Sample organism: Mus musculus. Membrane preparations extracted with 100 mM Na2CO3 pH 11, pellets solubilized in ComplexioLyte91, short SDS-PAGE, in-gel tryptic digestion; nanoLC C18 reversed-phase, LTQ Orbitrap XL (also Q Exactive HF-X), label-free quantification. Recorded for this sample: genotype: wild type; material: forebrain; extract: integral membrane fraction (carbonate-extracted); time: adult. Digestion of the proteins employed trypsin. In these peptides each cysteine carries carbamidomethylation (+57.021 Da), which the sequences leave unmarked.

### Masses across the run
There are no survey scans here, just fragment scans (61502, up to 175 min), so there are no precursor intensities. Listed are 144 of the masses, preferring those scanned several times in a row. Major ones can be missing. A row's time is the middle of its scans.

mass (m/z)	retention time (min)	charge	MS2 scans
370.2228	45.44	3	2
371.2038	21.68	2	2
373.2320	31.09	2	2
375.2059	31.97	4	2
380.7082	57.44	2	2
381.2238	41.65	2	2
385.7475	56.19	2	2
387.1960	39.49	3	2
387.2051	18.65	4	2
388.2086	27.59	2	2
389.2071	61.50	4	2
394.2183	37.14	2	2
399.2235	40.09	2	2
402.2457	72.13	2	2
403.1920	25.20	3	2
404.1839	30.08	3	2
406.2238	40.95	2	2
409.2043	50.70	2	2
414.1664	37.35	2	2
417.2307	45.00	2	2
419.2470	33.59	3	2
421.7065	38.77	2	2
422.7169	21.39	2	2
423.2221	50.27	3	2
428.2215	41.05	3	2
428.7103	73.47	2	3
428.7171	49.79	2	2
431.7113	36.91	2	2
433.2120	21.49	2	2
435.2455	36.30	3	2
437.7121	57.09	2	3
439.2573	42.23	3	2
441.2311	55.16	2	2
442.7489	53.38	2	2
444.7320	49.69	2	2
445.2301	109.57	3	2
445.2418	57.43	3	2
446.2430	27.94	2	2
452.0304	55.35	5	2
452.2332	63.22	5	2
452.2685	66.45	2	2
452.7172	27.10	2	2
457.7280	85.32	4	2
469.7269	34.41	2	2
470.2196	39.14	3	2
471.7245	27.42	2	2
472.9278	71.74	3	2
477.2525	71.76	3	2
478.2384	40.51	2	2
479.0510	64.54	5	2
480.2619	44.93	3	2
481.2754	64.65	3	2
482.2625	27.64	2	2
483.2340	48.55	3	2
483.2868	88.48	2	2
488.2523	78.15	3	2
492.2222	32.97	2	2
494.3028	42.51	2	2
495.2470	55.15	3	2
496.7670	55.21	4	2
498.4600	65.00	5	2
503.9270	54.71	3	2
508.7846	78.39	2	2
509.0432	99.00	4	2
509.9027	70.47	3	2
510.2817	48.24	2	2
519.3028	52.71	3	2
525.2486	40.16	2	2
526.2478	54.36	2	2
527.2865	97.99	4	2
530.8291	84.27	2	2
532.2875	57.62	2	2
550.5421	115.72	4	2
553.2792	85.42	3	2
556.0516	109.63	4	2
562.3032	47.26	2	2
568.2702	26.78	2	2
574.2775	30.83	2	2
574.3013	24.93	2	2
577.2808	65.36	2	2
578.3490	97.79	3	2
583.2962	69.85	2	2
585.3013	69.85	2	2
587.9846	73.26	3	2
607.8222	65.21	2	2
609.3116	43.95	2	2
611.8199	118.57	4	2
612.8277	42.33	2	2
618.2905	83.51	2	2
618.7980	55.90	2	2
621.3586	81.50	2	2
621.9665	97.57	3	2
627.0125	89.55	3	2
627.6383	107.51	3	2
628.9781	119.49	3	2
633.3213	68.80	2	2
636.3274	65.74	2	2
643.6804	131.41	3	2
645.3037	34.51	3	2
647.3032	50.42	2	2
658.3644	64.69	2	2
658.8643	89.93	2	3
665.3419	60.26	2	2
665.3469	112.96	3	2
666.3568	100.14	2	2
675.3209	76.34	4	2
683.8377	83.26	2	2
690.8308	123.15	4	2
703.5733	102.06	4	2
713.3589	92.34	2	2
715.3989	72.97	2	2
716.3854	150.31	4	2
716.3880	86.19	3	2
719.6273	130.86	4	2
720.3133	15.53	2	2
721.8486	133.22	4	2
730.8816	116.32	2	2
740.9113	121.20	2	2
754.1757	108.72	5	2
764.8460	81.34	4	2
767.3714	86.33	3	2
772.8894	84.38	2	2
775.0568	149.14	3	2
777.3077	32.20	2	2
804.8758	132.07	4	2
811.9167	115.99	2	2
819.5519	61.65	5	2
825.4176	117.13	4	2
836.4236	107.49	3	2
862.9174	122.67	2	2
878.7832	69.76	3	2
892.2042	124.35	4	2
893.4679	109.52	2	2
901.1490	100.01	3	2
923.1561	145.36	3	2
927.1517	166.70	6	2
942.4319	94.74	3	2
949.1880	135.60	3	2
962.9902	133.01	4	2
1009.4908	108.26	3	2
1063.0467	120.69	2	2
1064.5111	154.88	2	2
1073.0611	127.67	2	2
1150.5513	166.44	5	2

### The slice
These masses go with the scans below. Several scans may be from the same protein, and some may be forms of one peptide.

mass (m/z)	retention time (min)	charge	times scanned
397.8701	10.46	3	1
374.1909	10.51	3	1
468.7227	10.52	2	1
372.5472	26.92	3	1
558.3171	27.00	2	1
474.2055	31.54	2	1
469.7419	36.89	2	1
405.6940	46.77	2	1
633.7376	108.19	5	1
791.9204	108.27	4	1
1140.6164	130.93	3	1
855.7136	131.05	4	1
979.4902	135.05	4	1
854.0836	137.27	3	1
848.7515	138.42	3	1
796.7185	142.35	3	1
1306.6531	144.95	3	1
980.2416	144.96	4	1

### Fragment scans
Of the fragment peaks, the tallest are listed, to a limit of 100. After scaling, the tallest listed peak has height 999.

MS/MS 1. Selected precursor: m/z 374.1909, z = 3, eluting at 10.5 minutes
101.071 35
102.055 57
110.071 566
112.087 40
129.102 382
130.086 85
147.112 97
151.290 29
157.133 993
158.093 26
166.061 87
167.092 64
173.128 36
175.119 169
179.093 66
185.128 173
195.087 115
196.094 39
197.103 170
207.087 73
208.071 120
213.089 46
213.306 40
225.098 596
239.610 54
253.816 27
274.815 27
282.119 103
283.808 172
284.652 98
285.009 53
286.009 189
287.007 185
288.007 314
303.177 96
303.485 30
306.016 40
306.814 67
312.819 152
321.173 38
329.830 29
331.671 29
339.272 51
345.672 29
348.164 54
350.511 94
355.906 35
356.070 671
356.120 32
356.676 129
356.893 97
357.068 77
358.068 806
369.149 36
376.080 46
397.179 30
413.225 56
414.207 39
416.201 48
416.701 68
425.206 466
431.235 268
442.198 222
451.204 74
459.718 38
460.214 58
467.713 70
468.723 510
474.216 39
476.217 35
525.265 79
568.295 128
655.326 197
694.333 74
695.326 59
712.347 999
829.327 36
Putative IDs:
  ALSHGSHQQR [0.99]
From: Neuronal pentraxin receptor (Nptxr, Q99J85)
Peak assignments: [(175.12, "y1"), (303.18, "y2"), (431.24, "y3"), (568.30, "y4"), (284.65, "y4++"), (655.33, "y5"), (712.35, "y6"), (356.68, "y6++"), (425.21, "y7++"), (283.81, "y7+++"), (468.72, "y8++"), (312.82, "y8+++"), (525.27, "y9++"), (350.51, "y9+++"), (185.13, "b2"), (345.67, "b7++"), (158.09, "y1-NH3"), (413.23, "y3-H2O"), (414.21, "y3-NH3"), (694.33, "y6-H2O"), (695.33, "y6-NH3"), (348.16, "y6-NH3++"), (416.20, "y7-H2O++"), (459.72, "y8-H2O++"), (460.21, "y8-NH3++"), (157.13, "a2"), (167.09, "internal-HG-CO"), (195.09, "internal-HG"), (197.10, "internal-SH-CO"), (207.09, "internal-SH-H2O"), (225.10, "internal-SH"), (282.12, "internal-SHG"), (369.15, "internal-SHGS"), (101.07, "Imm-Q"), (110.07, "Imm-H"), (112.09, "Imm-R-NH3")]

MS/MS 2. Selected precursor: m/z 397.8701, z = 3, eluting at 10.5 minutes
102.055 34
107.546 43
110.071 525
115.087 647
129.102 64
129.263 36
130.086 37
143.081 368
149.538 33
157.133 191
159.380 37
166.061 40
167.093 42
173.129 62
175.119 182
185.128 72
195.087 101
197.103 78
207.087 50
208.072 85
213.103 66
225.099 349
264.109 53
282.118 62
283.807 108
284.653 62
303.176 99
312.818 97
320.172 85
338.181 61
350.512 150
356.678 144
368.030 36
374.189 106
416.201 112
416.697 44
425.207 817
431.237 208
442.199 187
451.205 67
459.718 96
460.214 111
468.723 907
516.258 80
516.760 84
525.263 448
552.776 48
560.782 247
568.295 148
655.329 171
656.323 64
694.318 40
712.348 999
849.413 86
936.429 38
Against scan 1, the neutral mass is about 71.04 Da heavier. Recurring here: that scan's y5, y6, y6++, y7++, y8++, y8+++, y9++ and y9+++.
Putative IDs:
  AALSHGSHQQR [0.99]
From: Neuronal pentraxin receptor (Nptxr, Q99J85)
Peak assignments: [(175.12, "y1"), (303.18, "y2"), (431.24, "y3"), (568.30, "y4"), (284.65, "y4++"), (655.33, "y5"), (712.35, "y6"), (356.68, "y6++"), (849.41, "y7"), (425.21, "y7++"), (936.43, "y8"), (468.72, "y8++"), (312.82, "y8+++"), (525.26, "y9++"), (350.51, "y9+++"), (560.78, "y10++"), (374.19, "y10+++"), (143.08, "b2"), (416.20, "y7-H2O++"), (416.70, "y7-NH3++"), (459.72, "y8-H2O++"), (460.21, "y8-NH3++"), (516.26, "y9-H2O++"), (516.76, "y9-NH3++"), (115.09, "a2"), (157.13, "internal-AL-CO"), (167.09, "internal-HG-CO"), (185.13, "internal-AL"), (195.09, "internal-HG"), (197.10, "internal-SH-CO"), (207.09, "internal-SH-H2O"), (225.10, "internal-SH"), (264.11, "internal-SHG-H2O"), (282.12, "internal-SHG"), (320.17, "internal-LSH-H2O"), (338.18, "internal-LSH"), (110.07, "Imm-H")]

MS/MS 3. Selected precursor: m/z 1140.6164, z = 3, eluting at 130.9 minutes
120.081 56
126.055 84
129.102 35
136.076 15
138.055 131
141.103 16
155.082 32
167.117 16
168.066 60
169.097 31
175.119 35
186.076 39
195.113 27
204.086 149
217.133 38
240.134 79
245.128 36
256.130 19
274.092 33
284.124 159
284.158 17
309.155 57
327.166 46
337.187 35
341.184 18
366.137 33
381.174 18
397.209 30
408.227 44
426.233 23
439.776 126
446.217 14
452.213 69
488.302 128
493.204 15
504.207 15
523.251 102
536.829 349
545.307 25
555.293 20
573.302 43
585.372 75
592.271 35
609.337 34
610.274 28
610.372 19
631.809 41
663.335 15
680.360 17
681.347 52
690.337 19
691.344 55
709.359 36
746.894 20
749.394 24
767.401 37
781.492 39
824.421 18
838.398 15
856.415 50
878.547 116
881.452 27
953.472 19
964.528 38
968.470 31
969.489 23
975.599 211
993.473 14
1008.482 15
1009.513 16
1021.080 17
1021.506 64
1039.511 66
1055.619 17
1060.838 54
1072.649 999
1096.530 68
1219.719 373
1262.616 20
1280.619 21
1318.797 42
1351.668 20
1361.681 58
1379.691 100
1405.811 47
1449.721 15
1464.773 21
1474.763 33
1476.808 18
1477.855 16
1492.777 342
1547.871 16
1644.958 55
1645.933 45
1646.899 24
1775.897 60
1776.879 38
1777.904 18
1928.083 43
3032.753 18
Putative IDs:
  SLSALHSAGGSAGPSVLPGEPAASVFPPPPVPLLSR [0.99]
From: Neuronal pentraxin receptor (Nptxr, Q99J85)
Peak assignments: [(175.12, "y1"), (585.37, "y5"), (781.49, "y7"), (878.55, "y8"), (439.78, "y8++"), (975.60, "y9"), (488.30, "y9++"), (1072.65, "y10"), (536.83, "y10++"), (1219.72, "y11"), (610.37, "y11++"), (1318.80, "y12"), (1405.81, "y13"), (1547.87, "y15"), (1644.96, "y16"), (1928.08, "y19"), (964.53, "y19++"), (1021.08, "y20++"), (1474.76, "y31++"), (609.34, "b6"), (767.40, "b8"), (824.42, "b9"), (881.45, "b10"), (968.47, "b11"), (1039.51, "b12"), (1096.53, "b13"), (1280.62, "b15"), (1379.69, "b16"), (690.34, "b16++"), (1492.78, "b17"), (746.89, "b17++"), (1775.90, "b20"), (245.13, "y2-NH3"), (1055.62, "y10-NH3"), (341.18, "b4-H2O"), (749.39, "b8-H2O"), (1021.51, "b12-H2O"), (1262.62, "b15-H2O"), (631.81, "b15-H2O++"), (1361.68, "b16-H2O"), (681.35, "b16-H2O++"), (1464.77, "a17"), (141.10, "internal-PA-CO"), (155.08, "internal-GP"), (167.12, "internal-PP-CO"), (169.10, "internal-PA"), (195.11, "internal-PP"), (240.13, "internal-PAA"), (284.12, "internal-PGE"), (284.16, "internal-PSV"), (327.17, "internal-PAAS"), (381.17, "internal-PGEP"), (397.21, "internal-LPGE"), (426.23, "internal-PAASV"), (452.21, "internal-PGEPA"), (523.25, "internal-PGEPAA"), (573.30, "internal-PAASVF"), (120.08, "Imm-F")]

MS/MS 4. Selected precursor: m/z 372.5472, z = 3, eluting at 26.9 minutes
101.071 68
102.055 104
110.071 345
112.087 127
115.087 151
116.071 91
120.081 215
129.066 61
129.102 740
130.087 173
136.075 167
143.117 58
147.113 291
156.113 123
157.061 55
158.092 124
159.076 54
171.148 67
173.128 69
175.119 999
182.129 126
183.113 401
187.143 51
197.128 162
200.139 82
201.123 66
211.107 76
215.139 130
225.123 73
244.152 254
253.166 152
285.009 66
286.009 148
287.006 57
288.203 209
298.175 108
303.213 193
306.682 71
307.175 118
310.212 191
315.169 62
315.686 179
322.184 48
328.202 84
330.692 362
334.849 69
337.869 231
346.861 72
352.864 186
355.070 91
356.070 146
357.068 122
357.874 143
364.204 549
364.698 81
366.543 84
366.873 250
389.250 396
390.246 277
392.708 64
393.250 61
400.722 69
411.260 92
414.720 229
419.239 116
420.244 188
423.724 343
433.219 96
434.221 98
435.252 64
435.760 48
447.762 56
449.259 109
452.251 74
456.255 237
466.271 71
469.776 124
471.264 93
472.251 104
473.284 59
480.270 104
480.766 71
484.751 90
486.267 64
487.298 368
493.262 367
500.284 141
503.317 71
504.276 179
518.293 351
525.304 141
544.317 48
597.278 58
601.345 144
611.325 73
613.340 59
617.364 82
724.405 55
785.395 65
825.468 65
Putative IDs:
  IRADRDTIR [0.99]
From: Neuronal pentraxin receptor (Nptxr, Q99J85)
Peak assignments: [(175.12, "y1"), (288.20, "y2"), (389.25, "y3"), (504.28, "y4"), (330.69, "y5++"), (423.72, "y7++"), (334.85, "y8+++"), (456.26, "b4"), (306.68, "b5++"), (414.72, "b7++"), (471.26, "b8++"), (158.09, "y1-NH3"), (486.27, "y4-H2O"), (493.26, "y8-NH3++"), (253.17, "b2-NH3"), (366.54, "prec-H2O+++"), (366.87, "prec-NH3+++"), (112.09, "Imm-R-NH3")]

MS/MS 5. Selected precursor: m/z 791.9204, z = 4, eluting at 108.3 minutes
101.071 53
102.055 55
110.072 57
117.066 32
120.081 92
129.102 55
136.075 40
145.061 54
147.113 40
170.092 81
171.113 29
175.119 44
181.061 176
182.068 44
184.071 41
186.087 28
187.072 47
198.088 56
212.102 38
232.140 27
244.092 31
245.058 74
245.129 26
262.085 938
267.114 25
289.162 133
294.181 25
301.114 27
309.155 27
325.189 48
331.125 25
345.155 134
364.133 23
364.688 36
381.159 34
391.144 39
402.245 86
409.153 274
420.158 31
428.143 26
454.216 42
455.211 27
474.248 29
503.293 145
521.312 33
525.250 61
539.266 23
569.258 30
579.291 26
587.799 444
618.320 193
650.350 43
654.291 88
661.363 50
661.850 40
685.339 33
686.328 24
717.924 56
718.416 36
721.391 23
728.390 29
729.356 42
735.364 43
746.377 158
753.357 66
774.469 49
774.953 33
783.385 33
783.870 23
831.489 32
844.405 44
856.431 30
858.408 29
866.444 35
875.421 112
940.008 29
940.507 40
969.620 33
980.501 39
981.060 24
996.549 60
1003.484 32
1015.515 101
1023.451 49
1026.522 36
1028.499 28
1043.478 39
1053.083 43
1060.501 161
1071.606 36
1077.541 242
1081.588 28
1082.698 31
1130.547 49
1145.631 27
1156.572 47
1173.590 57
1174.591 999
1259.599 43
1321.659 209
Putative IDs:
  GSGENLAAWHPIKPHGILILGQEQDTLGGR [0.99]
From: Neuronal pentraxin receptor (Nptxr, Q99J85)
Peak assignments: [(175.12, "y1"), (232.14, "y2"), (289.16, "y3"), (402.25, "y4"), (503.29, "y5"), (618.32, "y6"), (746.38, "y7"), (875.42, "y8"), (1003.48, "y9"), (1060.50, "y10"), (1173.59, "y11"), (1071.61, "y20++"), (145.06, "b2"), (331.13, "b4"), (1023.45, "b10"), (940.01, "b18++"), (996.55, "b19++"), (1053.08, "b20++"), (1081.59, "b21++"), (721.39, "b21+++"), (1145.63, "b22++"), (729.36, "y7-NH3"), (364.69, "y7-H2O++"), (1043.48, "y10-NH3"), (1156.57, "y11-NH3"), (184.07, "b3-H2O"), (428.14, "b5-NH3"), (117.07, "a2"), (301.11, "internal-GEN"), (101.07, "Imm-Q"), (102.06, "Imm-E"), (110.07, "Imm-H"), (940.51, "b18++ 13C")]

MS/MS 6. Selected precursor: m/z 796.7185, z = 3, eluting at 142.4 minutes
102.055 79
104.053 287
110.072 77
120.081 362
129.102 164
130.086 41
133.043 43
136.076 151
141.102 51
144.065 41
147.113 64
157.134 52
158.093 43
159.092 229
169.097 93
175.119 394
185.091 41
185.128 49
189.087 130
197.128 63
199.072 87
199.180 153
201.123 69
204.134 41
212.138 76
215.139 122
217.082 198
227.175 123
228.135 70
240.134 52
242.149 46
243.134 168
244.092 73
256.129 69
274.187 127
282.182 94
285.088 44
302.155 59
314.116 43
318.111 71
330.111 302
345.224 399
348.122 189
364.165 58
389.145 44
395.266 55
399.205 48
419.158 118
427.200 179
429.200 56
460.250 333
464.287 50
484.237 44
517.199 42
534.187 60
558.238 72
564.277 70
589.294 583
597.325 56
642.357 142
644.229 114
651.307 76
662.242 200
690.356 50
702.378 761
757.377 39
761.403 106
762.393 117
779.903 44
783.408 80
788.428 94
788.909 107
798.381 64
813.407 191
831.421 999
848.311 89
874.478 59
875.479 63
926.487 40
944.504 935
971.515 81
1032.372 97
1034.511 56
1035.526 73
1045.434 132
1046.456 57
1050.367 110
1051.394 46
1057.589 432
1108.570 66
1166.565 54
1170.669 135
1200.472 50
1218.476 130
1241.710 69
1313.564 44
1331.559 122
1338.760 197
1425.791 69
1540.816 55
Putative IDs:
  DTMADGAWDSPALLLELEDAVR [0.99]
From: Neuronal pentraxin receptor (Nptxr, Q99J85)
Peak assignments: [(175.12, "y1"), (274.19, "y2"), (345.22, "y3"), (460.25, "y4"), (589.29, "y5"), (702.38, "y6"), (831.42, "y7"), (944.50, "y8"), (1057.59, "y9"), (1170.67, "y10"), (1241.71, "y11"), (1338.76, "y12"), (1425.79, "y13"), (1540.82, "y14"), (217.08, "b2"), (348.12, "b3"), (419.16, "b4"), (534.19, "b5"), (662.24, "b7"), (1218.48, "b12"), (1331.56, "b13"), (158.09, "y1-NH3"), (813.41, "y7-H2O"), (926.49, "y8-H2O"), (762.39, "y14-NH3++"), (199.07, "b2-H2O"), (330.11, "b3-H2O"), (644.23, "b7-H2O"), (1032.37, "b10-H2O"), (1200.47, "b12-H2O"), (189.09, "a2"), (141.10, "internal-PA-CO"), (157.13, "internal-AL-CO"), (169.10, "internal-PA"), (185.09, "internal-SP"), (185.13, "internal-AL"), (199.18, "internal-LL-CO"), (215.14, "internal-LE-CO"), (227.18, "internal-LL"), (243.13, "internal-LE"), (244.09, "internal-ADG"), (256.13, "internal-SPA"), (282.18, "internal-PAL"), (318.11, "internal-MAD"), (389.15, "internal-WDS"), (395.27, "internal-PALL"), (429.20, "internal-LEDA"), (102.06, "Imm-E"), (104.05, "Imm-M"), (159.09, "Imm-W")]

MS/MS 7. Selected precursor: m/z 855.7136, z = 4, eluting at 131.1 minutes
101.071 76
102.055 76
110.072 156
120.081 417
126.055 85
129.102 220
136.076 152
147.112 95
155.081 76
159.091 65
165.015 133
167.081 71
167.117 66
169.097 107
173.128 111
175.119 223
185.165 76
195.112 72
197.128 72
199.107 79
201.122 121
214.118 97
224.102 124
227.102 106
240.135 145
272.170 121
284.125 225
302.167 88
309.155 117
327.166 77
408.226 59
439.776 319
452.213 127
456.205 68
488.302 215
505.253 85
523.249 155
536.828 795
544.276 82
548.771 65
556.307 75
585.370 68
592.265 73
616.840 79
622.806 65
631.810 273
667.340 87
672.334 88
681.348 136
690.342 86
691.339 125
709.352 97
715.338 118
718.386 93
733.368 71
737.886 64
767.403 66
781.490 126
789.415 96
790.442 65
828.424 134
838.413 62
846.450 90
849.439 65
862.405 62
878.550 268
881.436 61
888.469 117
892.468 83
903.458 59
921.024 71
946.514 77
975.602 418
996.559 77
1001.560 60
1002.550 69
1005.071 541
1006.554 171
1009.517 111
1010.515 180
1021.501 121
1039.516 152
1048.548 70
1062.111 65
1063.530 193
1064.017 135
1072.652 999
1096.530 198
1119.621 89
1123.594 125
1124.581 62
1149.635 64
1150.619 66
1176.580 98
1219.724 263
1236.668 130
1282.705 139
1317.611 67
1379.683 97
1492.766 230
Same neutral mass as scan 3, in a different charge state and at about the same time. The peaks in common include that scan's y7, y8, y8++, y9, y9++, y10, y10++ and y11.
Putative IDs:
  SLSALHSAGGSAGPSVLPGEPAASVFPPPPVPLLSR [0.90]
From: Neuronal pentraxin receptor (Nptxr, Q99J85)
Peak assignments: [(175.12, "y1"), (585.37, "y5"), (781.49, "y7"), (878.55, "y8"), (439.78, "y8++"), (975.60, "y9"), (488.30, "y9++"), (1072.65, "y10"), (536.83, "y10++"), (1219.72, "y11"), (201.12, "b2"), (767.40, "b8"), (881.44, "b10"), (1039.52, "b12"), (1096.53, "b13"), (548.77, "b13++"), (1379.68, "b16"), (690.34, "b16++"), (1492.77, "b17"), (1021.50, "b12-H2O"), (631.81, "b15-H2O++"), (681.35, "b16-H2O++"), (737.89, "b17-H2O++"), (173.13, "a2"), (155.08, "internal-GP"), (167.12, "internal-PP-CO"), (169.10, "internal-PA"), (195.11, "internal-PP"), (197.13, "internal-PV"), (199.11, "internal-EP-CO"), (227.10, "internal-EP"), (240.14, "internal-PAA"), (284.13, "internal-PGE"), (327.17, "internal-PAAS"), (452.21, "internal-PGEPA"), (523.25, "internal-PGEPAA"), (102.06, "Imm-E"), (110.07, "Imm-H"), (120.08, "Imm-F")]

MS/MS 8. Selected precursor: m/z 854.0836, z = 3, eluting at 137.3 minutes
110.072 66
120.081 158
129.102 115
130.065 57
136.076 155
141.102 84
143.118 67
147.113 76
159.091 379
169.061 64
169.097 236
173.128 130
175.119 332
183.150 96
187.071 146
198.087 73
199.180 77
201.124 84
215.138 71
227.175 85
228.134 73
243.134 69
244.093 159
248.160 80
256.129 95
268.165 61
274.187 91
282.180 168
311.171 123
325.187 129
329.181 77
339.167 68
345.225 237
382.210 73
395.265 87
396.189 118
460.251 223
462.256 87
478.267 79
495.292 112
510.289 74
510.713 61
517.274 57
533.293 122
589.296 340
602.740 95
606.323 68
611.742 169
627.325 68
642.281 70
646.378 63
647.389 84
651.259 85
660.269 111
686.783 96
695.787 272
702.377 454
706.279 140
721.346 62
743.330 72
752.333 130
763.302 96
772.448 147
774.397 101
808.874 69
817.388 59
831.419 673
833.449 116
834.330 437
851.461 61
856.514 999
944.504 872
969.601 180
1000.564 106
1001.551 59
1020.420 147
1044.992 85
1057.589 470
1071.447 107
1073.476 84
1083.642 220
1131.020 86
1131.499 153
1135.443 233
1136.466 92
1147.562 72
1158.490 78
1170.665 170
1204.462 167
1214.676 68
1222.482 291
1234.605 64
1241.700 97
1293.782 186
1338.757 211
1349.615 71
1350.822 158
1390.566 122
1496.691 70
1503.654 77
Compared with scan 6, the neutral mass is about 172.10 Da heavier. The peaks in common include scan 6's y5, y6, y7, y8, y9, y10, y11 and y12. Moved by the same mass: scan 6's b5 to 706.28 (b6 here), b7 to 834.33 (b8 here), b12 to 1390.57 (b13 here), b13 to 1503.65 (b14 here).
Putative IDs:
  RDTM[Oxidation]ADGAWDSPALLLELEDAVR [0.99]
From: Neuronal pentraxin receptor (Nptxr, Q99J85)
Peak assignments: [(175.12, "y1"), (274.19, "y2"), (345.23, "y3"), (460.25, "y4"), (589.30, "y5"), (702.38, "y6"), (831.42, "y7"), (944.50, "y8"), (1057.59, "y9"), (1170.67, "y10"), (1241.70, "y11"), (1338.76, "y12"), (706.28, "b6"), (763.30, "b7"), (834.33, "b8"), (1020.42, "b9"), (510.71, "b9++"), (1135.44, "b10"), (1222.48, "b11"), (611.74, "b11++"), (660.27, "b12++"), (1390.57, "b13"), (695.79, "b13++"), (1503.65, "b14"), (752.33, "b14++"), (808.87, "b15++"), (642.28, "b6-CH4SO"), (1071.45, "b10-CH4SO"), (1204.46, "b11-H2O"), (602.74, "b11-H2O++"), (651.26, "b12-H2O++"), (686.78, "b13-H2O++"), (743.33, "b14-H2O++"), (141.10, "internal-PA-CO"), (169.10, "internal-PA"), (199.18, "internal-LL-CO"), (215.14, "internal-LE-CO"), (227.18, "internal-LL"), (243.13, "internal-LE"), (256.13, "internal-SPA"), (282.18, "internal-PAL"), (395.27, "internal-PALL"), (159.09, "Imm-W")]
Probable co-eluting peptide: EGGLGPLNIPLLADVTK (2+, m/z 853.99): y1 147.11, b2 187.07, b3 244.09, y2 248.16, y4 462.26, y5 533.29, y6 646.38, b9 851.46, y8 856.51, y9 969.60, y10 1083.64, y12 1293.78

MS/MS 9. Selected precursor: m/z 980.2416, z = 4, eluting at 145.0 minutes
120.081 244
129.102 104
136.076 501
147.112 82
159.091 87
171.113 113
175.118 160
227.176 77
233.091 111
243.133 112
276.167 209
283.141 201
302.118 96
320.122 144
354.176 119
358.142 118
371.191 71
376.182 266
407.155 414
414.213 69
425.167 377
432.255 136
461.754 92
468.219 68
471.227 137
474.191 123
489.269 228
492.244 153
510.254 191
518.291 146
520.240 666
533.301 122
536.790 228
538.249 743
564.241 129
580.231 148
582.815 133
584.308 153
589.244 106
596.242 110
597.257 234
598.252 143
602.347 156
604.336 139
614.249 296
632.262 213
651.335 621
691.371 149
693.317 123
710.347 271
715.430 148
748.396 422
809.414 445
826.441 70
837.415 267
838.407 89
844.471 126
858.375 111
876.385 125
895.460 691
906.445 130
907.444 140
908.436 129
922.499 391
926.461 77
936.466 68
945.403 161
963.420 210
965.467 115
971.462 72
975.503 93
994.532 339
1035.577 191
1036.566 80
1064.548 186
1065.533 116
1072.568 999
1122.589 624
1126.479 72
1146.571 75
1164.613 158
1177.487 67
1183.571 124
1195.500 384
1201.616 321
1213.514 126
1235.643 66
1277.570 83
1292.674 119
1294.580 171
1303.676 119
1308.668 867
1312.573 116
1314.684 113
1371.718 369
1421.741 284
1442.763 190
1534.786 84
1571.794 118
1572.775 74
Putative IDs:
  SGGSGQGTPFSYSVPGQANEIVLLEAGLEPMELLINDK [0.99]
From: Neuronal pentraxin receptor (Nptxr, Q99J85)
Peak assignments: [(147.11, "y1"), (376.18, "y3"), (489.27, "y4"), (602.35, "y5"), (715.43, "y6"), (844.47, "y7"), (975.50, "y8"), (1072.57, "y9"), (536.79, "y9++"), (1201.62, "y10"), (1314.68, "y11"), (1371.72, "y12"), (1442.76, "y13"), (1571.79, "y14"), (1303.68, "y24++"), (474.19, "b6"), (632.26, "b8"), (876.39, "b10"), (963.42, "b11"), (1126.48, "b12"), (1213.51, "b13"), (1312.57, "b14"), (129.10, "y1-H2O"), (614.25, "b8-H2O"), (858.38, "b10-H2O"), (945.40, "b11-H2O"), (1195.50, "b13-H2O"), (1294.58, "b14-H2O"), (283.14, "internal-PGQ"), (354.18, "internal-PGQA"), (358.14, "internal-EPM"), (371.19, "internal-LEAG"), (468.22, "internal-PGQAN"), (471.23, "internal-LEPM"), (584.31, "internal-PMELL"), (120.08, "Imm-F"), (136.08, "Imm-Y")]

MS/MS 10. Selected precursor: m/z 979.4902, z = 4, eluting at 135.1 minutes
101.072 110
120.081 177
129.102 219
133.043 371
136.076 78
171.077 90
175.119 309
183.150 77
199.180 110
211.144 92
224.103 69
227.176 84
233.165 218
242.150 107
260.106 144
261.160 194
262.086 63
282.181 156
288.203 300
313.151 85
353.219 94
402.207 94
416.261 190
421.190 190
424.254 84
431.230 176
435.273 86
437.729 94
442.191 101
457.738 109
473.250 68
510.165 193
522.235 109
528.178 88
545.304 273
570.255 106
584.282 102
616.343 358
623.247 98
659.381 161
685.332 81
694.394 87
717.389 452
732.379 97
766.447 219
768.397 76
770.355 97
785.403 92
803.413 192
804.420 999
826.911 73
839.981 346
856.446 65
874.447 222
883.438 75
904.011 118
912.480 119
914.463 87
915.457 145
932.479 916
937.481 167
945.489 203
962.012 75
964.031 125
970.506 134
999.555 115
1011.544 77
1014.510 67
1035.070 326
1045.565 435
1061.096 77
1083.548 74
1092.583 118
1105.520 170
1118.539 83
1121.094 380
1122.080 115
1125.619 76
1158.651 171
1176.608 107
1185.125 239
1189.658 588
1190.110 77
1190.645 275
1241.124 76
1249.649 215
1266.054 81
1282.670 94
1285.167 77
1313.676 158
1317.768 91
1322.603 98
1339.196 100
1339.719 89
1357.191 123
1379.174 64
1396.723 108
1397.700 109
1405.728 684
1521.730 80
Putative IDs:
  FLCTPLAAACPSGAEQGDAAGERAELLLLQSTAEQLR [0.99]
From: Neuronal pentraxin receptor (Nptxr, Q99J85)
Peak assignments: [(175.12, "y1"), (288.20, "y2"), (416.26, "y3"), (545.30, "y4"), (616.34, "y5"), (717.39, "y6"), (804.42, "y7"), (932.48, "y8"), (1045.57, "y9"), (1158.65, "y10"), (964.03, "y17++"), (999.56, "y18++"), (1035.07, "y19++"), (1092.58, "y20++"), (1121.09, "y21++"), (1185.13, "y22++"), (1249.65, "y23++"), (1285.17, "y24++"), (1313.68, "y25++"), (1357.19, "y26++"), (1405.73, "y27++"), (937.48, "y27+++"), (1014.51, "y29+++"), (261.16, "b2"), (421.19, "b3"), (522.24, "b4"), (732.38, "b6"), (803.41, "b7"), (874.45, "b8"), (945.49, "b9"), (1105.52, "b10"), (1322.60, "b26++"), (914.46, "y8-H2O"), (915.46, "y8-NH3"), (457.74, "y8-H2O++"), (1176.61, "y22-NH3++"), (1241.12, "y23-NH3++"), (1396.72, "y27-H2O++"), (785.40, "b7-H2O"), (856.45, "b8-H2O"), (233.17, "a2"), (183.15, "internal-PL-CO"), (199.18, "internal-LL-CO"), (211.14, "internal-PL"), (227.18, "internal-LL"), (242.15, "internal-LQ"), (262.09, "internal-CT"), (282.18, "internal-PLA"), (313.15, "internal-PSGA"), (353.22, "internal-PLAA"), (424.25, "internal-PLAAA"), (442.19, "internal-PSGAE"), (570.26, "internal-PSGAEQ"), (584.28, "internal-PLAAAC"), (101.07, "Imm-Q"), (120.08, "Imm-F"), (133.04, "Imm-C(cam)")]

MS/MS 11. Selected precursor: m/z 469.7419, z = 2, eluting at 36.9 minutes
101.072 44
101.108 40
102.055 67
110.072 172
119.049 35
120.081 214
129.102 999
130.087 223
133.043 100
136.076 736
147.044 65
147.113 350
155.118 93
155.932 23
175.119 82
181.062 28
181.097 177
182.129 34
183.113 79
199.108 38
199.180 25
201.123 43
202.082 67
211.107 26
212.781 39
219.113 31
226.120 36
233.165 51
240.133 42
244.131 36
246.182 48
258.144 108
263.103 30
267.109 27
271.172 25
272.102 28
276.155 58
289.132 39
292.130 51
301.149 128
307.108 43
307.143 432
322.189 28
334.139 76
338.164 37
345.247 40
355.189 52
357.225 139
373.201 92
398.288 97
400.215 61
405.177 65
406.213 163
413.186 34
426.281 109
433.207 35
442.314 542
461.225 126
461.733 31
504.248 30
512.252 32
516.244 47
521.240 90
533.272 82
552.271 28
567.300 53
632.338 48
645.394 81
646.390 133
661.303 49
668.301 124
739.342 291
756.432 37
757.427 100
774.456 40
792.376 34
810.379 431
Putative IDs:
  KAAFDVCK [0.99]
From: Neuronal pentraxin receptor (Nptxr, Q99J85)
Peak assignments: [(147.11, "y1"), (307.14, "y2"), (406.21, "y3"), (521.24, "y4"), (668.30, "y5"), (739.34, "y6"), (810.38, "y7"), (271.17, "b3"), (533.27, "b5"), (632.34, "b6"), (792.38, "b7"), (129.10, "y1-H2O"), (130.09, "y1-NH3"), (289.13, "y2-H2O"), (182.13, "b2-H2O"), (183.11, "b2-NH3"), (516.24, "b5-NH3"), (101.11, "a1"), (461.23, "prec-NH3++"), (334.14, "internal-AFD"), (405.18, "internal-AAFD"), (433.21, "internal-AFDV"), (120.08, "Imm-F"), (133.04, "Imm-C(cam)")]

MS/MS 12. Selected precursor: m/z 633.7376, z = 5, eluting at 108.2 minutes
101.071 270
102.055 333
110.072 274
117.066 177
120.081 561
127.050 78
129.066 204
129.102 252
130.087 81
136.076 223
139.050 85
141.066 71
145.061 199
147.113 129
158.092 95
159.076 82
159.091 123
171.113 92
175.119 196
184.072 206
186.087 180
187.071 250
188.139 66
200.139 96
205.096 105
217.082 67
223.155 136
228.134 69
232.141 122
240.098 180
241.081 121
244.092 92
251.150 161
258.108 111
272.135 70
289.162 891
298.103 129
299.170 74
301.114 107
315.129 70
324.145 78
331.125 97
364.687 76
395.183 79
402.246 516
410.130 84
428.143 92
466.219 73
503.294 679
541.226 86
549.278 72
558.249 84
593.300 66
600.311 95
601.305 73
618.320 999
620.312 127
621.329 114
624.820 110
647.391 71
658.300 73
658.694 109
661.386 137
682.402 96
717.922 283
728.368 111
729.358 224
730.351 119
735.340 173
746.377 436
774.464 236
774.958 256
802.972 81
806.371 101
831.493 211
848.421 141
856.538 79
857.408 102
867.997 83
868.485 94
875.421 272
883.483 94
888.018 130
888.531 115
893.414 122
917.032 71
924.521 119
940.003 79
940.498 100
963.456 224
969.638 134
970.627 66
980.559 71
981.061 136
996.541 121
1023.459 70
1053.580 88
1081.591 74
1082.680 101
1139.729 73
The same neutral mass as scan 5, in a different charge state and at about the same time. The peaks in common include that scan's y1, y2, y3, y4, y5, y6, y7 and y8.
Putative IDs:
  GSGENLAAWHPIKPHGILILGQEQDTLGGR [0.99]
From: Neuronal pentraxin receptor (Nptxr, Q99J85)
Peak assignments: [(175.12, "y1"), (232.14, "y2"), (289.16, "y3"), (402.25, "y4"), (503.29, "y5"), (618.32, "y6"), (746.38, "y7"), (875.42, "y8"), (145.06, "b2"), (331.13, "b4"), (558.25, "b6"), (1023.46, "b10"), (940.00, "b18++"), (996.54, "b19++"), (1081.59, "b21++"), (158.09, "y1-NH3"), (272.14, "y3-NH3"), (600.31, "y6-H2O"), (728.37, "y7-H2O"), (729.36, "y7-NH3"), (364.69, "y7-H2O++"), (857.41, "y8-H2O"), (127.05, "b2-H2O"), (184.07, "b3-H2O"), (428.14, "b5-NH3"), (541.23, "b6-NH3"), (117.07, "a2"), (159.08, "internal-GE-CO"), (171.11, "internal-GI"), (186.09, "internal-GQ"), (187.07, "internal-GE"), (200.14, "internal-NL-CO"), (217.08, "internal-DT"), (228.13, "internal-NL"), (240.10, "internal-QE-H2O"), (244.09, "internal-EN"), (258.11, "internal-QE"), (299.17, "internal-NLA"), (301.11, "internal-GEN"), (315.13, "internal-GQE"), (324.15, "internal-WH"), (395.18, "internal-AWH"), (466.22, "internal-AAWH"), (101.07, "Imm-Q"), (102.06, "Imm-E"), (110.07, "Imm-H"), (159.09, "Imm-W"), (940.50, "b18++ 13C")]

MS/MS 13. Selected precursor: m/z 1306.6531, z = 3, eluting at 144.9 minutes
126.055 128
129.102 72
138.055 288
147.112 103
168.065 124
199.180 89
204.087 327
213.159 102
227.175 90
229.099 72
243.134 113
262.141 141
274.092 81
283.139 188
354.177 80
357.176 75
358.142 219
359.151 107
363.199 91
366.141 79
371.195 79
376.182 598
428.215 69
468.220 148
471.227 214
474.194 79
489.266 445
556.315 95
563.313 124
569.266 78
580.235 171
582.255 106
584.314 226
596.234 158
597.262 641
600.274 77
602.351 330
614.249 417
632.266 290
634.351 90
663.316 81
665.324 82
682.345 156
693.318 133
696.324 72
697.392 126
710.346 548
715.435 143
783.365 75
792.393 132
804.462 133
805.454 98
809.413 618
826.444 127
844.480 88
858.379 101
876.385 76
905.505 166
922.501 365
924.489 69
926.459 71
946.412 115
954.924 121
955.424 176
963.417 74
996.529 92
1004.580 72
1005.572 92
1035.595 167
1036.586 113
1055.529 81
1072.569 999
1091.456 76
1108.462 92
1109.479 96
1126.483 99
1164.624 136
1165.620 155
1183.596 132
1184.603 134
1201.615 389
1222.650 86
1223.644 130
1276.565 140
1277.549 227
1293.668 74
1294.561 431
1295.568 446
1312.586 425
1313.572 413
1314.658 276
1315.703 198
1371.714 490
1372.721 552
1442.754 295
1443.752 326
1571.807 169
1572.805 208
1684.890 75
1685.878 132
The same neutral mass as scan 9, at another charge and at about the same time. The peaks in common include that scan's y5, y6, y7, y9, y10, y12, y13 and y14.
Putative IDs:
  SGGSGQGTPFSYSVPGQANEIVLLEAGLEPMELLINDK [0.99]
From: Neuronal pentraxin receptor (Nptxr, Q99J85)
Peak assignments: [(147.11, "y1"), (262.14, "y2"), (376.18, "y3"), (489.27, "y4"), (602.35, "y5"), (715.44, "y6"), (844.48, "y7"), (1072.57, "y9"), (1201.62, "y10"), (1371.71, "y12"), (1442.75, "y13"), (1571.81, "y14"), (1684.89, "y15"), (1005.57, "y18++"), (474.19, "b6"), (632.27, "b8"), (876.39, "b10"), (963.42, "b11"), (1126.48, "b12"), (1312.59, "b14"), (129.10, "y1-H2O"), (359.15, "y3-NH3"), (1055.53, "y9-NH3"), (1183.60, "y10-H2O"), (1184.60, "y10-NH3"), (1685.88, "y31-NH3++"), (614.25, "b8-H2O"), (858.38, "b10-H2O"), (1108.46, "b12-H2O"), (1294.56, "b14-H2O"), (1295.57, "b14-NH3"), (283.14, "internal-PGQ"), (354.18, "internal-PGQA"), (357.18, "internal-NEI"), (358.14, "internal-EPM"), (371.20, "internal-LEAG"), (428.22, "internal-ANEI"), (468.22, "internal-PGQAN"), (471.23, "internal-LEPM"), (582.26, "internal-PFSYS"), (584.31, "internal-PMELL"), (597.26, "internal-PGQANE"), (697.39, "internal-PMELLI"), (1372.72, "y12 13C"), (1443.75, "y13 13C"), (1572.81, "y14 13C")]

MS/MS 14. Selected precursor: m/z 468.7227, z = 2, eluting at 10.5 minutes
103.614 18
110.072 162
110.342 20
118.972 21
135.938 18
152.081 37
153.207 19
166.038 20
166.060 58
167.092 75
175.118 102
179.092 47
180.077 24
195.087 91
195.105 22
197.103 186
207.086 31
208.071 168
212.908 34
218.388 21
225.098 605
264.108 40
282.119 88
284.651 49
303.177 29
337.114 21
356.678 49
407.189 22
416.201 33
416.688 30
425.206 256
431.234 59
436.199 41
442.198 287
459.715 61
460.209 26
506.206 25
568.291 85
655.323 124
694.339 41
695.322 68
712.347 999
Compared with scan 1, this peptide measures about 184.12 Da lighter. Recurring here: that scan's y2, y3, y4, y4++, y5, y6, y6++ and y7++.
Putative IDs:
  SHGSHQQR [0.99]
From: Neuronal pentraxin receptor (Nptxr, Q99J85)
Peak assignments: [(175.12, "y1"), (303.18, "y2"), (431.23, "y3"), (568.29, "y4"), (284.65, "y4++"), (655.32, "y5"), (712.35, "y6"), (356.68, "y6++"), (425.21, "y7++"), (225.10, "b2"), (282.12, "b3"), (506.21, "b5"), (694.34, "y6-H2O"), (695.32, "y6-NH3"), (416.20, "y7-H2O++"), (416.69, "y7-NH3++"), (207.09, "b2-H2O"), (264.11, "b3-H2O"), (197.10, "a2"), (459.72, "prec-H2O++"), (460.21, "prec-NH3++"), (167.09, "internal-HG-CO"), (195.09, "internal-HG"), (110.07, "Imm-H")]

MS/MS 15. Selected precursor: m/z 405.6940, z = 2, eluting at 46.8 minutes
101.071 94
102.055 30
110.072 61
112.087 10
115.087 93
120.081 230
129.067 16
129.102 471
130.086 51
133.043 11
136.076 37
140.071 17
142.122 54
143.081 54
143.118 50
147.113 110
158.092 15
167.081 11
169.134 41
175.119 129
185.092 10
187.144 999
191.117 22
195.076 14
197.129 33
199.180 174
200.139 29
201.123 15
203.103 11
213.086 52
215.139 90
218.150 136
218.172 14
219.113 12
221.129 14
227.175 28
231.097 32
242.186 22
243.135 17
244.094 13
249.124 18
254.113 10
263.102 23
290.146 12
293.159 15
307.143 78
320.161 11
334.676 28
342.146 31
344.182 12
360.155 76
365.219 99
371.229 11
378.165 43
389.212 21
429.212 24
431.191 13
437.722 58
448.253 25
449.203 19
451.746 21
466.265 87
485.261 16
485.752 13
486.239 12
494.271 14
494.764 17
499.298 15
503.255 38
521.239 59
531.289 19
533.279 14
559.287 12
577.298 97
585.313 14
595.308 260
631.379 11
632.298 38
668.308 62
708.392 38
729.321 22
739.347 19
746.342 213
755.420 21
Compared with scan 11, the neutral mass is about 128.10 Da lighter. Shared peaks include that scan's y1, y2, y4, y5 and y6. Moved by the same mass: scan 11's b3 to 143.08 (b2 here).
Putative IDs:
  AAFDVCK [0.99]
From: Neuronal pentraxin receptor (Nptxr, Q99J85)
Peak assignments: [(147.11, "y1"), (307.14, "y2"), (521.24, "y4"), (668.31, "y5"), (739.35, "y6"), (143.08, "b2"), (290.15, "b3"), (129.10, "y1-H2O"), (130.09, "y1-NH3"), (486.24, "b5-H2O"), (115.09, "a2"), (120.08, "Imm-F"), (133.04, "Imm-C(cam)")]
Probable co-eluting peptide: TIETFAK (2+, m/z 405.22): b2 215.14, y2 218.15, b3 344.18, y3 365.22, y4 466.27, y5 595.31, y6 708.39

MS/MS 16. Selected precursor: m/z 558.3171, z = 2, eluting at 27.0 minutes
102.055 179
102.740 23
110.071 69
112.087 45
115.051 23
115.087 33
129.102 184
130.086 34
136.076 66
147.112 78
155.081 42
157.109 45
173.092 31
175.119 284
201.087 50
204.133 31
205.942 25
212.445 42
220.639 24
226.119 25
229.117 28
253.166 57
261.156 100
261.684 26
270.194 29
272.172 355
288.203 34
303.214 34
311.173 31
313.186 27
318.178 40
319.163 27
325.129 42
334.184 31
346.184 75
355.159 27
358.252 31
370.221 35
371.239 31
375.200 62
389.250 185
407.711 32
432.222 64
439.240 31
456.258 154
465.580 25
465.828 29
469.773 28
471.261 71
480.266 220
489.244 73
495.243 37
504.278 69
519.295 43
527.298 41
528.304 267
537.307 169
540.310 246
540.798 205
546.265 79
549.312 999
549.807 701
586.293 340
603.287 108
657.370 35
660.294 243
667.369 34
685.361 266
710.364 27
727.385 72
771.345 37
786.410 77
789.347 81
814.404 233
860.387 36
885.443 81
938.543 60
Same neutral mass as scan 4, at another charge and at about the same time. The peaks in common include scan 4's b4, b8++, y1, y2, y3 and y4.
Putative IDs:
  IRADRDTIR [0.99]
From: Neuronal pentraxin receptor (Nptxr, Q99J85)
Peak assignments: [(175.12, "y1"), (288.20, "y2"), (389.25, "y3"), (504.28, "y4"), (270.19, "b2"), (456.26, "b4"), (727.39, "b6"), (471.26, "b8++"), (157.11, "y1-H2O"), (371.24, "y3-H2O"), (253.17, "b2-NH3"), (710.36, "b6-NH3"), (549.31, "prec-H2O++"), (549.81, "prec-NH3++"), (112.09, "Imm-R-NH3")]

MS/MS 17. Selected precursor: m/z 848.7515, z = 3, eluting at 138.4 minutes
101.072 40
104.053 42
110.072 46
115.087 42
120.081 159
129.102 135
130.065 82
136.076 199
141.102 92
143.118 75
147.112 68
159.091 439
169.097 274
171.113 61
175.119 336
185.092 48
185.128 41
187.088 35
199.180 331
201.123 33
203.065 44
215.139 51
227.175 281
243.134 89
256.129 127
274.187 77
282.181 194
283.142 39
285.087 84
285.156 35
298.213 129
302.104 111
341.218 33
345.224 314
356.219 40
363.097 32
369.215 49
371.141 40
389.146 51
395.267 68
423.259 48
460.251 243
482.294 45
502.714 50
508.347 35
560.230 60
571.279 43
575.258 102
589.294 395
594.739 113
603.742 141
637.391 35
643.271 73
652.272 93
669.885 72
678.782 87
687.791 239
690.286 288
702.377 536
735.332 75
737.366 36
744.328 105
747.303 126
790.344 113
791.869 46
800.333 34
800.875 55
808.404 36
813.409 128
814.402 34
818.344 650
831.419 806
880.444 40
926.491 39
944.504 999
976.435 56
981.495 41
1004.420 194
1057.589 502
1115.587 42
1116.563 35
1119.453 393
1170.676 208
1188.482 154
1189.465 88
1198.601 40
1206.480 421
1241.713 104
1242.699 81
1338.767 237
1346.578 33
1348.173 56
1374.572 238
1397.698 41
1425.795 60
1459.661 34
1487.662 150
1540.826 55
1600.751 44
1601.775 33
Relative to scan 8, this peptide measures about 16.00 Da lighter. The peaks in common include scan 8's y5, y6, y7, y8, y9, y10, y11 and y12. Moved by the same mass, divided by the ion's charge: that scan's b6 to 690.29, b7 to 747.30, b8 to 818.34, b9 to 1004.42, b9++ to 502.71.
Putative IDs:
  RDTMADGAWDSPALLLELEDAVR [0.99]
From: Neuronal pentraxin receptor (Nptxr, Q99J85)
Peak assignments: [(175.12, "y1"), (274.19, "y2"), (345.22, "y3"), (460.25, "y4"), (589.29, "y5"), (702.38, "y6"), (831.42, "y7"), (944.50, "y8"), (1057.59, "y9"), (1170.68, "y10"), (1241.71, "y11"), (1338.77, "y12"), (669.89, "y12++"), (1425.80, "y13"), (1540.83, "y14"), (575.26, "b5"), (690.29, "b6"), (747.30, "b7"), (818.34, "b8"), (1004.42, "b9"), (502.71, "b9++"), (1119.45, "b10"), (560.23, "b10++"), (1206.48, "b11"), (603.74, "b11++"), (652.27, "b12++"), (1374.57, "b13"), (687.79, "b13++"), (1487.66, "b14"), (744.33, "b14++"), (1600.75, "b15"), (800.88, "b15++"), (571.28, "y5-H2O"), (813.41, "y7-H2O"), (814.40, "y7-NH3"), (926.49, "y8-H2O"), (800.33, "b8-H2O"), (1188.48, "b11-H2O"), (1189.47, "b11-NH3"), (594.74, "b11-H2O++"), (643.27, "b12-H2O++"), (678.78, "b13-H2O++"), (735.33, "b14-H2O++"), (791.87, "b15-H2O++"), (976.44, "a9"), (1346.58, "a13"), (1459.66, "a14"), (141.10, "internal-PA-CO"), (143.12, "internal-AV-CO"), (169.10, "internal-PA"), (171.11, "internal-AV"), (185.09, "internal-SP"), (185.13, "internal-AL"), (199.18, "internal-LL-CO"), (203.07, "internal-DS"), (215.14, "internal-LE-CO"), (227.18, "internal-LL"), (243.13, "internal-LE"), (256.13, "internal-SPA"), (282.18, "internal-PAL"), (298.21, "internal-ALL"), (356.22, "internal-LLE"), (369.22, "internal-SPAL"), (389.15, "internal-WDS"), (395.27, "internal-PALL"), (508.35, "internal-PALLL"), (637.39, "internal-PALLLE"), (104.05, "Imm-M"), (159.09, "Imm-W")]

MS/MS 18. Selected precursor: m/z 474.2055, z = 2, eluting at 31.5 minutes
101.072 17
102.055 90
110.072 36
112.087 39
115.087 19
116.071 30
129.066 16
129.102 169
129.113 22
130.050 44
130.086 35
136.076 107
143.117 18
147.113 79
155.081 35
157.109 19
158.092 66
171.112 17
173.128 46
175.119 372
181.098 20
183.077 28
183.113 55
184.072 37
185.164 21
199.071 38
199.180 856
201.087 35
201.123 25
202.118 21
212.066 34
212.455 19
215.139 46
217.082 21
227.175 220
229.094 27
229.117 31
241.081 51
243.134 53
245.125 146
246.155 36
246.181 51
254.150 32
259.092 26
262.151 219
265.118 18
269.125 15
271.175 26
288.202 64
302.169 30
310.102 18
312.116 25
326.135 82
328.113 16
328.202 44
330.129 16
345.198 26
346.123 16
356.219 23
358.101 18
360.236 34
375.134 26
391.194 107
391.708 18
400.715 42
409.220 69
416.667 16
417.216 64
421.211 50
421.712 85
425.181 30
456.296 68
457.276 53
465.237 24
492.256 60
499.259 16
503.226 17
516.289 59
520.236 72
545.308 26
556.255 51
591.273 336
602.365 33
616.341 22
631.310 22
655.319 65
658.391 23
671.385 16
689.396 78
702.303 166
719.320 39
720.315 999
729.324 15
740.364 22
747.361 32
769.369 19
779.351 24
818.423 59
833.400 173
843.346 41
Putative IDs:
  NNYM[Oxidation]YAR [0.90]
From: Neuronal pentraxin receptor (Nptxr, Q99J85)
Peak assignments: [(175.12, "y1"), (246.16, "y2"), (409.22, "y3"), (556.26, "y4"), (719.32, "y5"), (229.09, "b2"), (157.11, "y1-H2O"), (158.09, "y1-NH3"), (492.26, "y4-CH4SO"), (655.32, "y5-CH4SO"), (769.37, "y6-CH4SO"), (212.07, "b2-NH3"), (375.13, "b3-NH3"), (112.09, "Imm-R-NH3"), (129.11, "Imm-R"), (136.08, "Imm-Y")]
Probable co-eluting peptide: IIEAEESR (2+, m/z 473.75): b2 227.18, y2 262.15, b3 356.22, y3 391.19, y4 520.24, y5 591.27, y6 720.32, y7 833.40

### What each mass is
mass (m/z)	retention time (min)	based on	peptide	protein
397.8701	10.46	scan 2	AALSHGSHQQR	Nptxr
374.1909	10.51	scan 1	ALSHGSHQQR	Nptxr
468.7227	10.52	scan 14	SHGSHQQR	Nptxr
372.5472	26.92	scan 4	IRADRDTIR	Nptxr
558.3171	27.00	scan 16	IRADRDTIR	Nptxr
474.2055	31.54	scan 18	NNYM[Oxidation]YAR	Nptxr
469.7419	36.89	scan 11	KAAFDVCK	Nptxr
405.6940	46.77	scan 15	AAFDVCK	Nptxr
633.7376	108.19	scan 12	GSGENLAAWHPIKPHGILILGQEQDTLGGR	Nptxr
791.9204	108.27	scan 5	GSGENLAAWHPIKPHGILILGQEQDTLGGR	Nptxr
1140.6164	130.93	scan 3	SLSALHSAGGSAGPSVLPGEPAASVFPPPPVPLLSR	Nptxr
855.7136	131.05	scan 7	SLSALHSAGGSAGPSVLPGEPAASVFPPPPVPLLSR	Nptxr
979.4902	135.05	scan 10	FLCTPLAAACPSGAEQGDAAGERAELLLLQSTAEQLR	Nptxr
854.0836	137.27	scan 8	RDTM[Oxidation]ADGAWDSPALLLELEDAVR	Nptxr
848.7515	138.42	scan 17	RDTMADGAWDSPALLLELEDAVR	Nptxr
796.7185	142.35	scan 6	DTMADGAWDSPALLLELEDAVR	Nptxr
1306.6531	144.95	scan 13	SGGSGQGTPFSYSVPGQANEIVLLEAGLEPMELLINDK	Nptxr
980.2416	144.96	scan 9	SGGSGQGTPFSYSVPGQANEIVLLEAGLEPMELLINDK	Nptxr

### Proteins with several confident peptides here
- Scans 1, 2, 3, 4, 5, 6, 7, 8, 9, 10, 11, 12, 13, 14, 15, 16, 17 and 18: 13 peptides of Neuronal pentraxin receptor (Nptxr, Q99J85). These scans cover residues 57-129, 139-147, 171-193, 247-257, 295-301, 322-359, 396-425 and 481-488 of its 493 residues.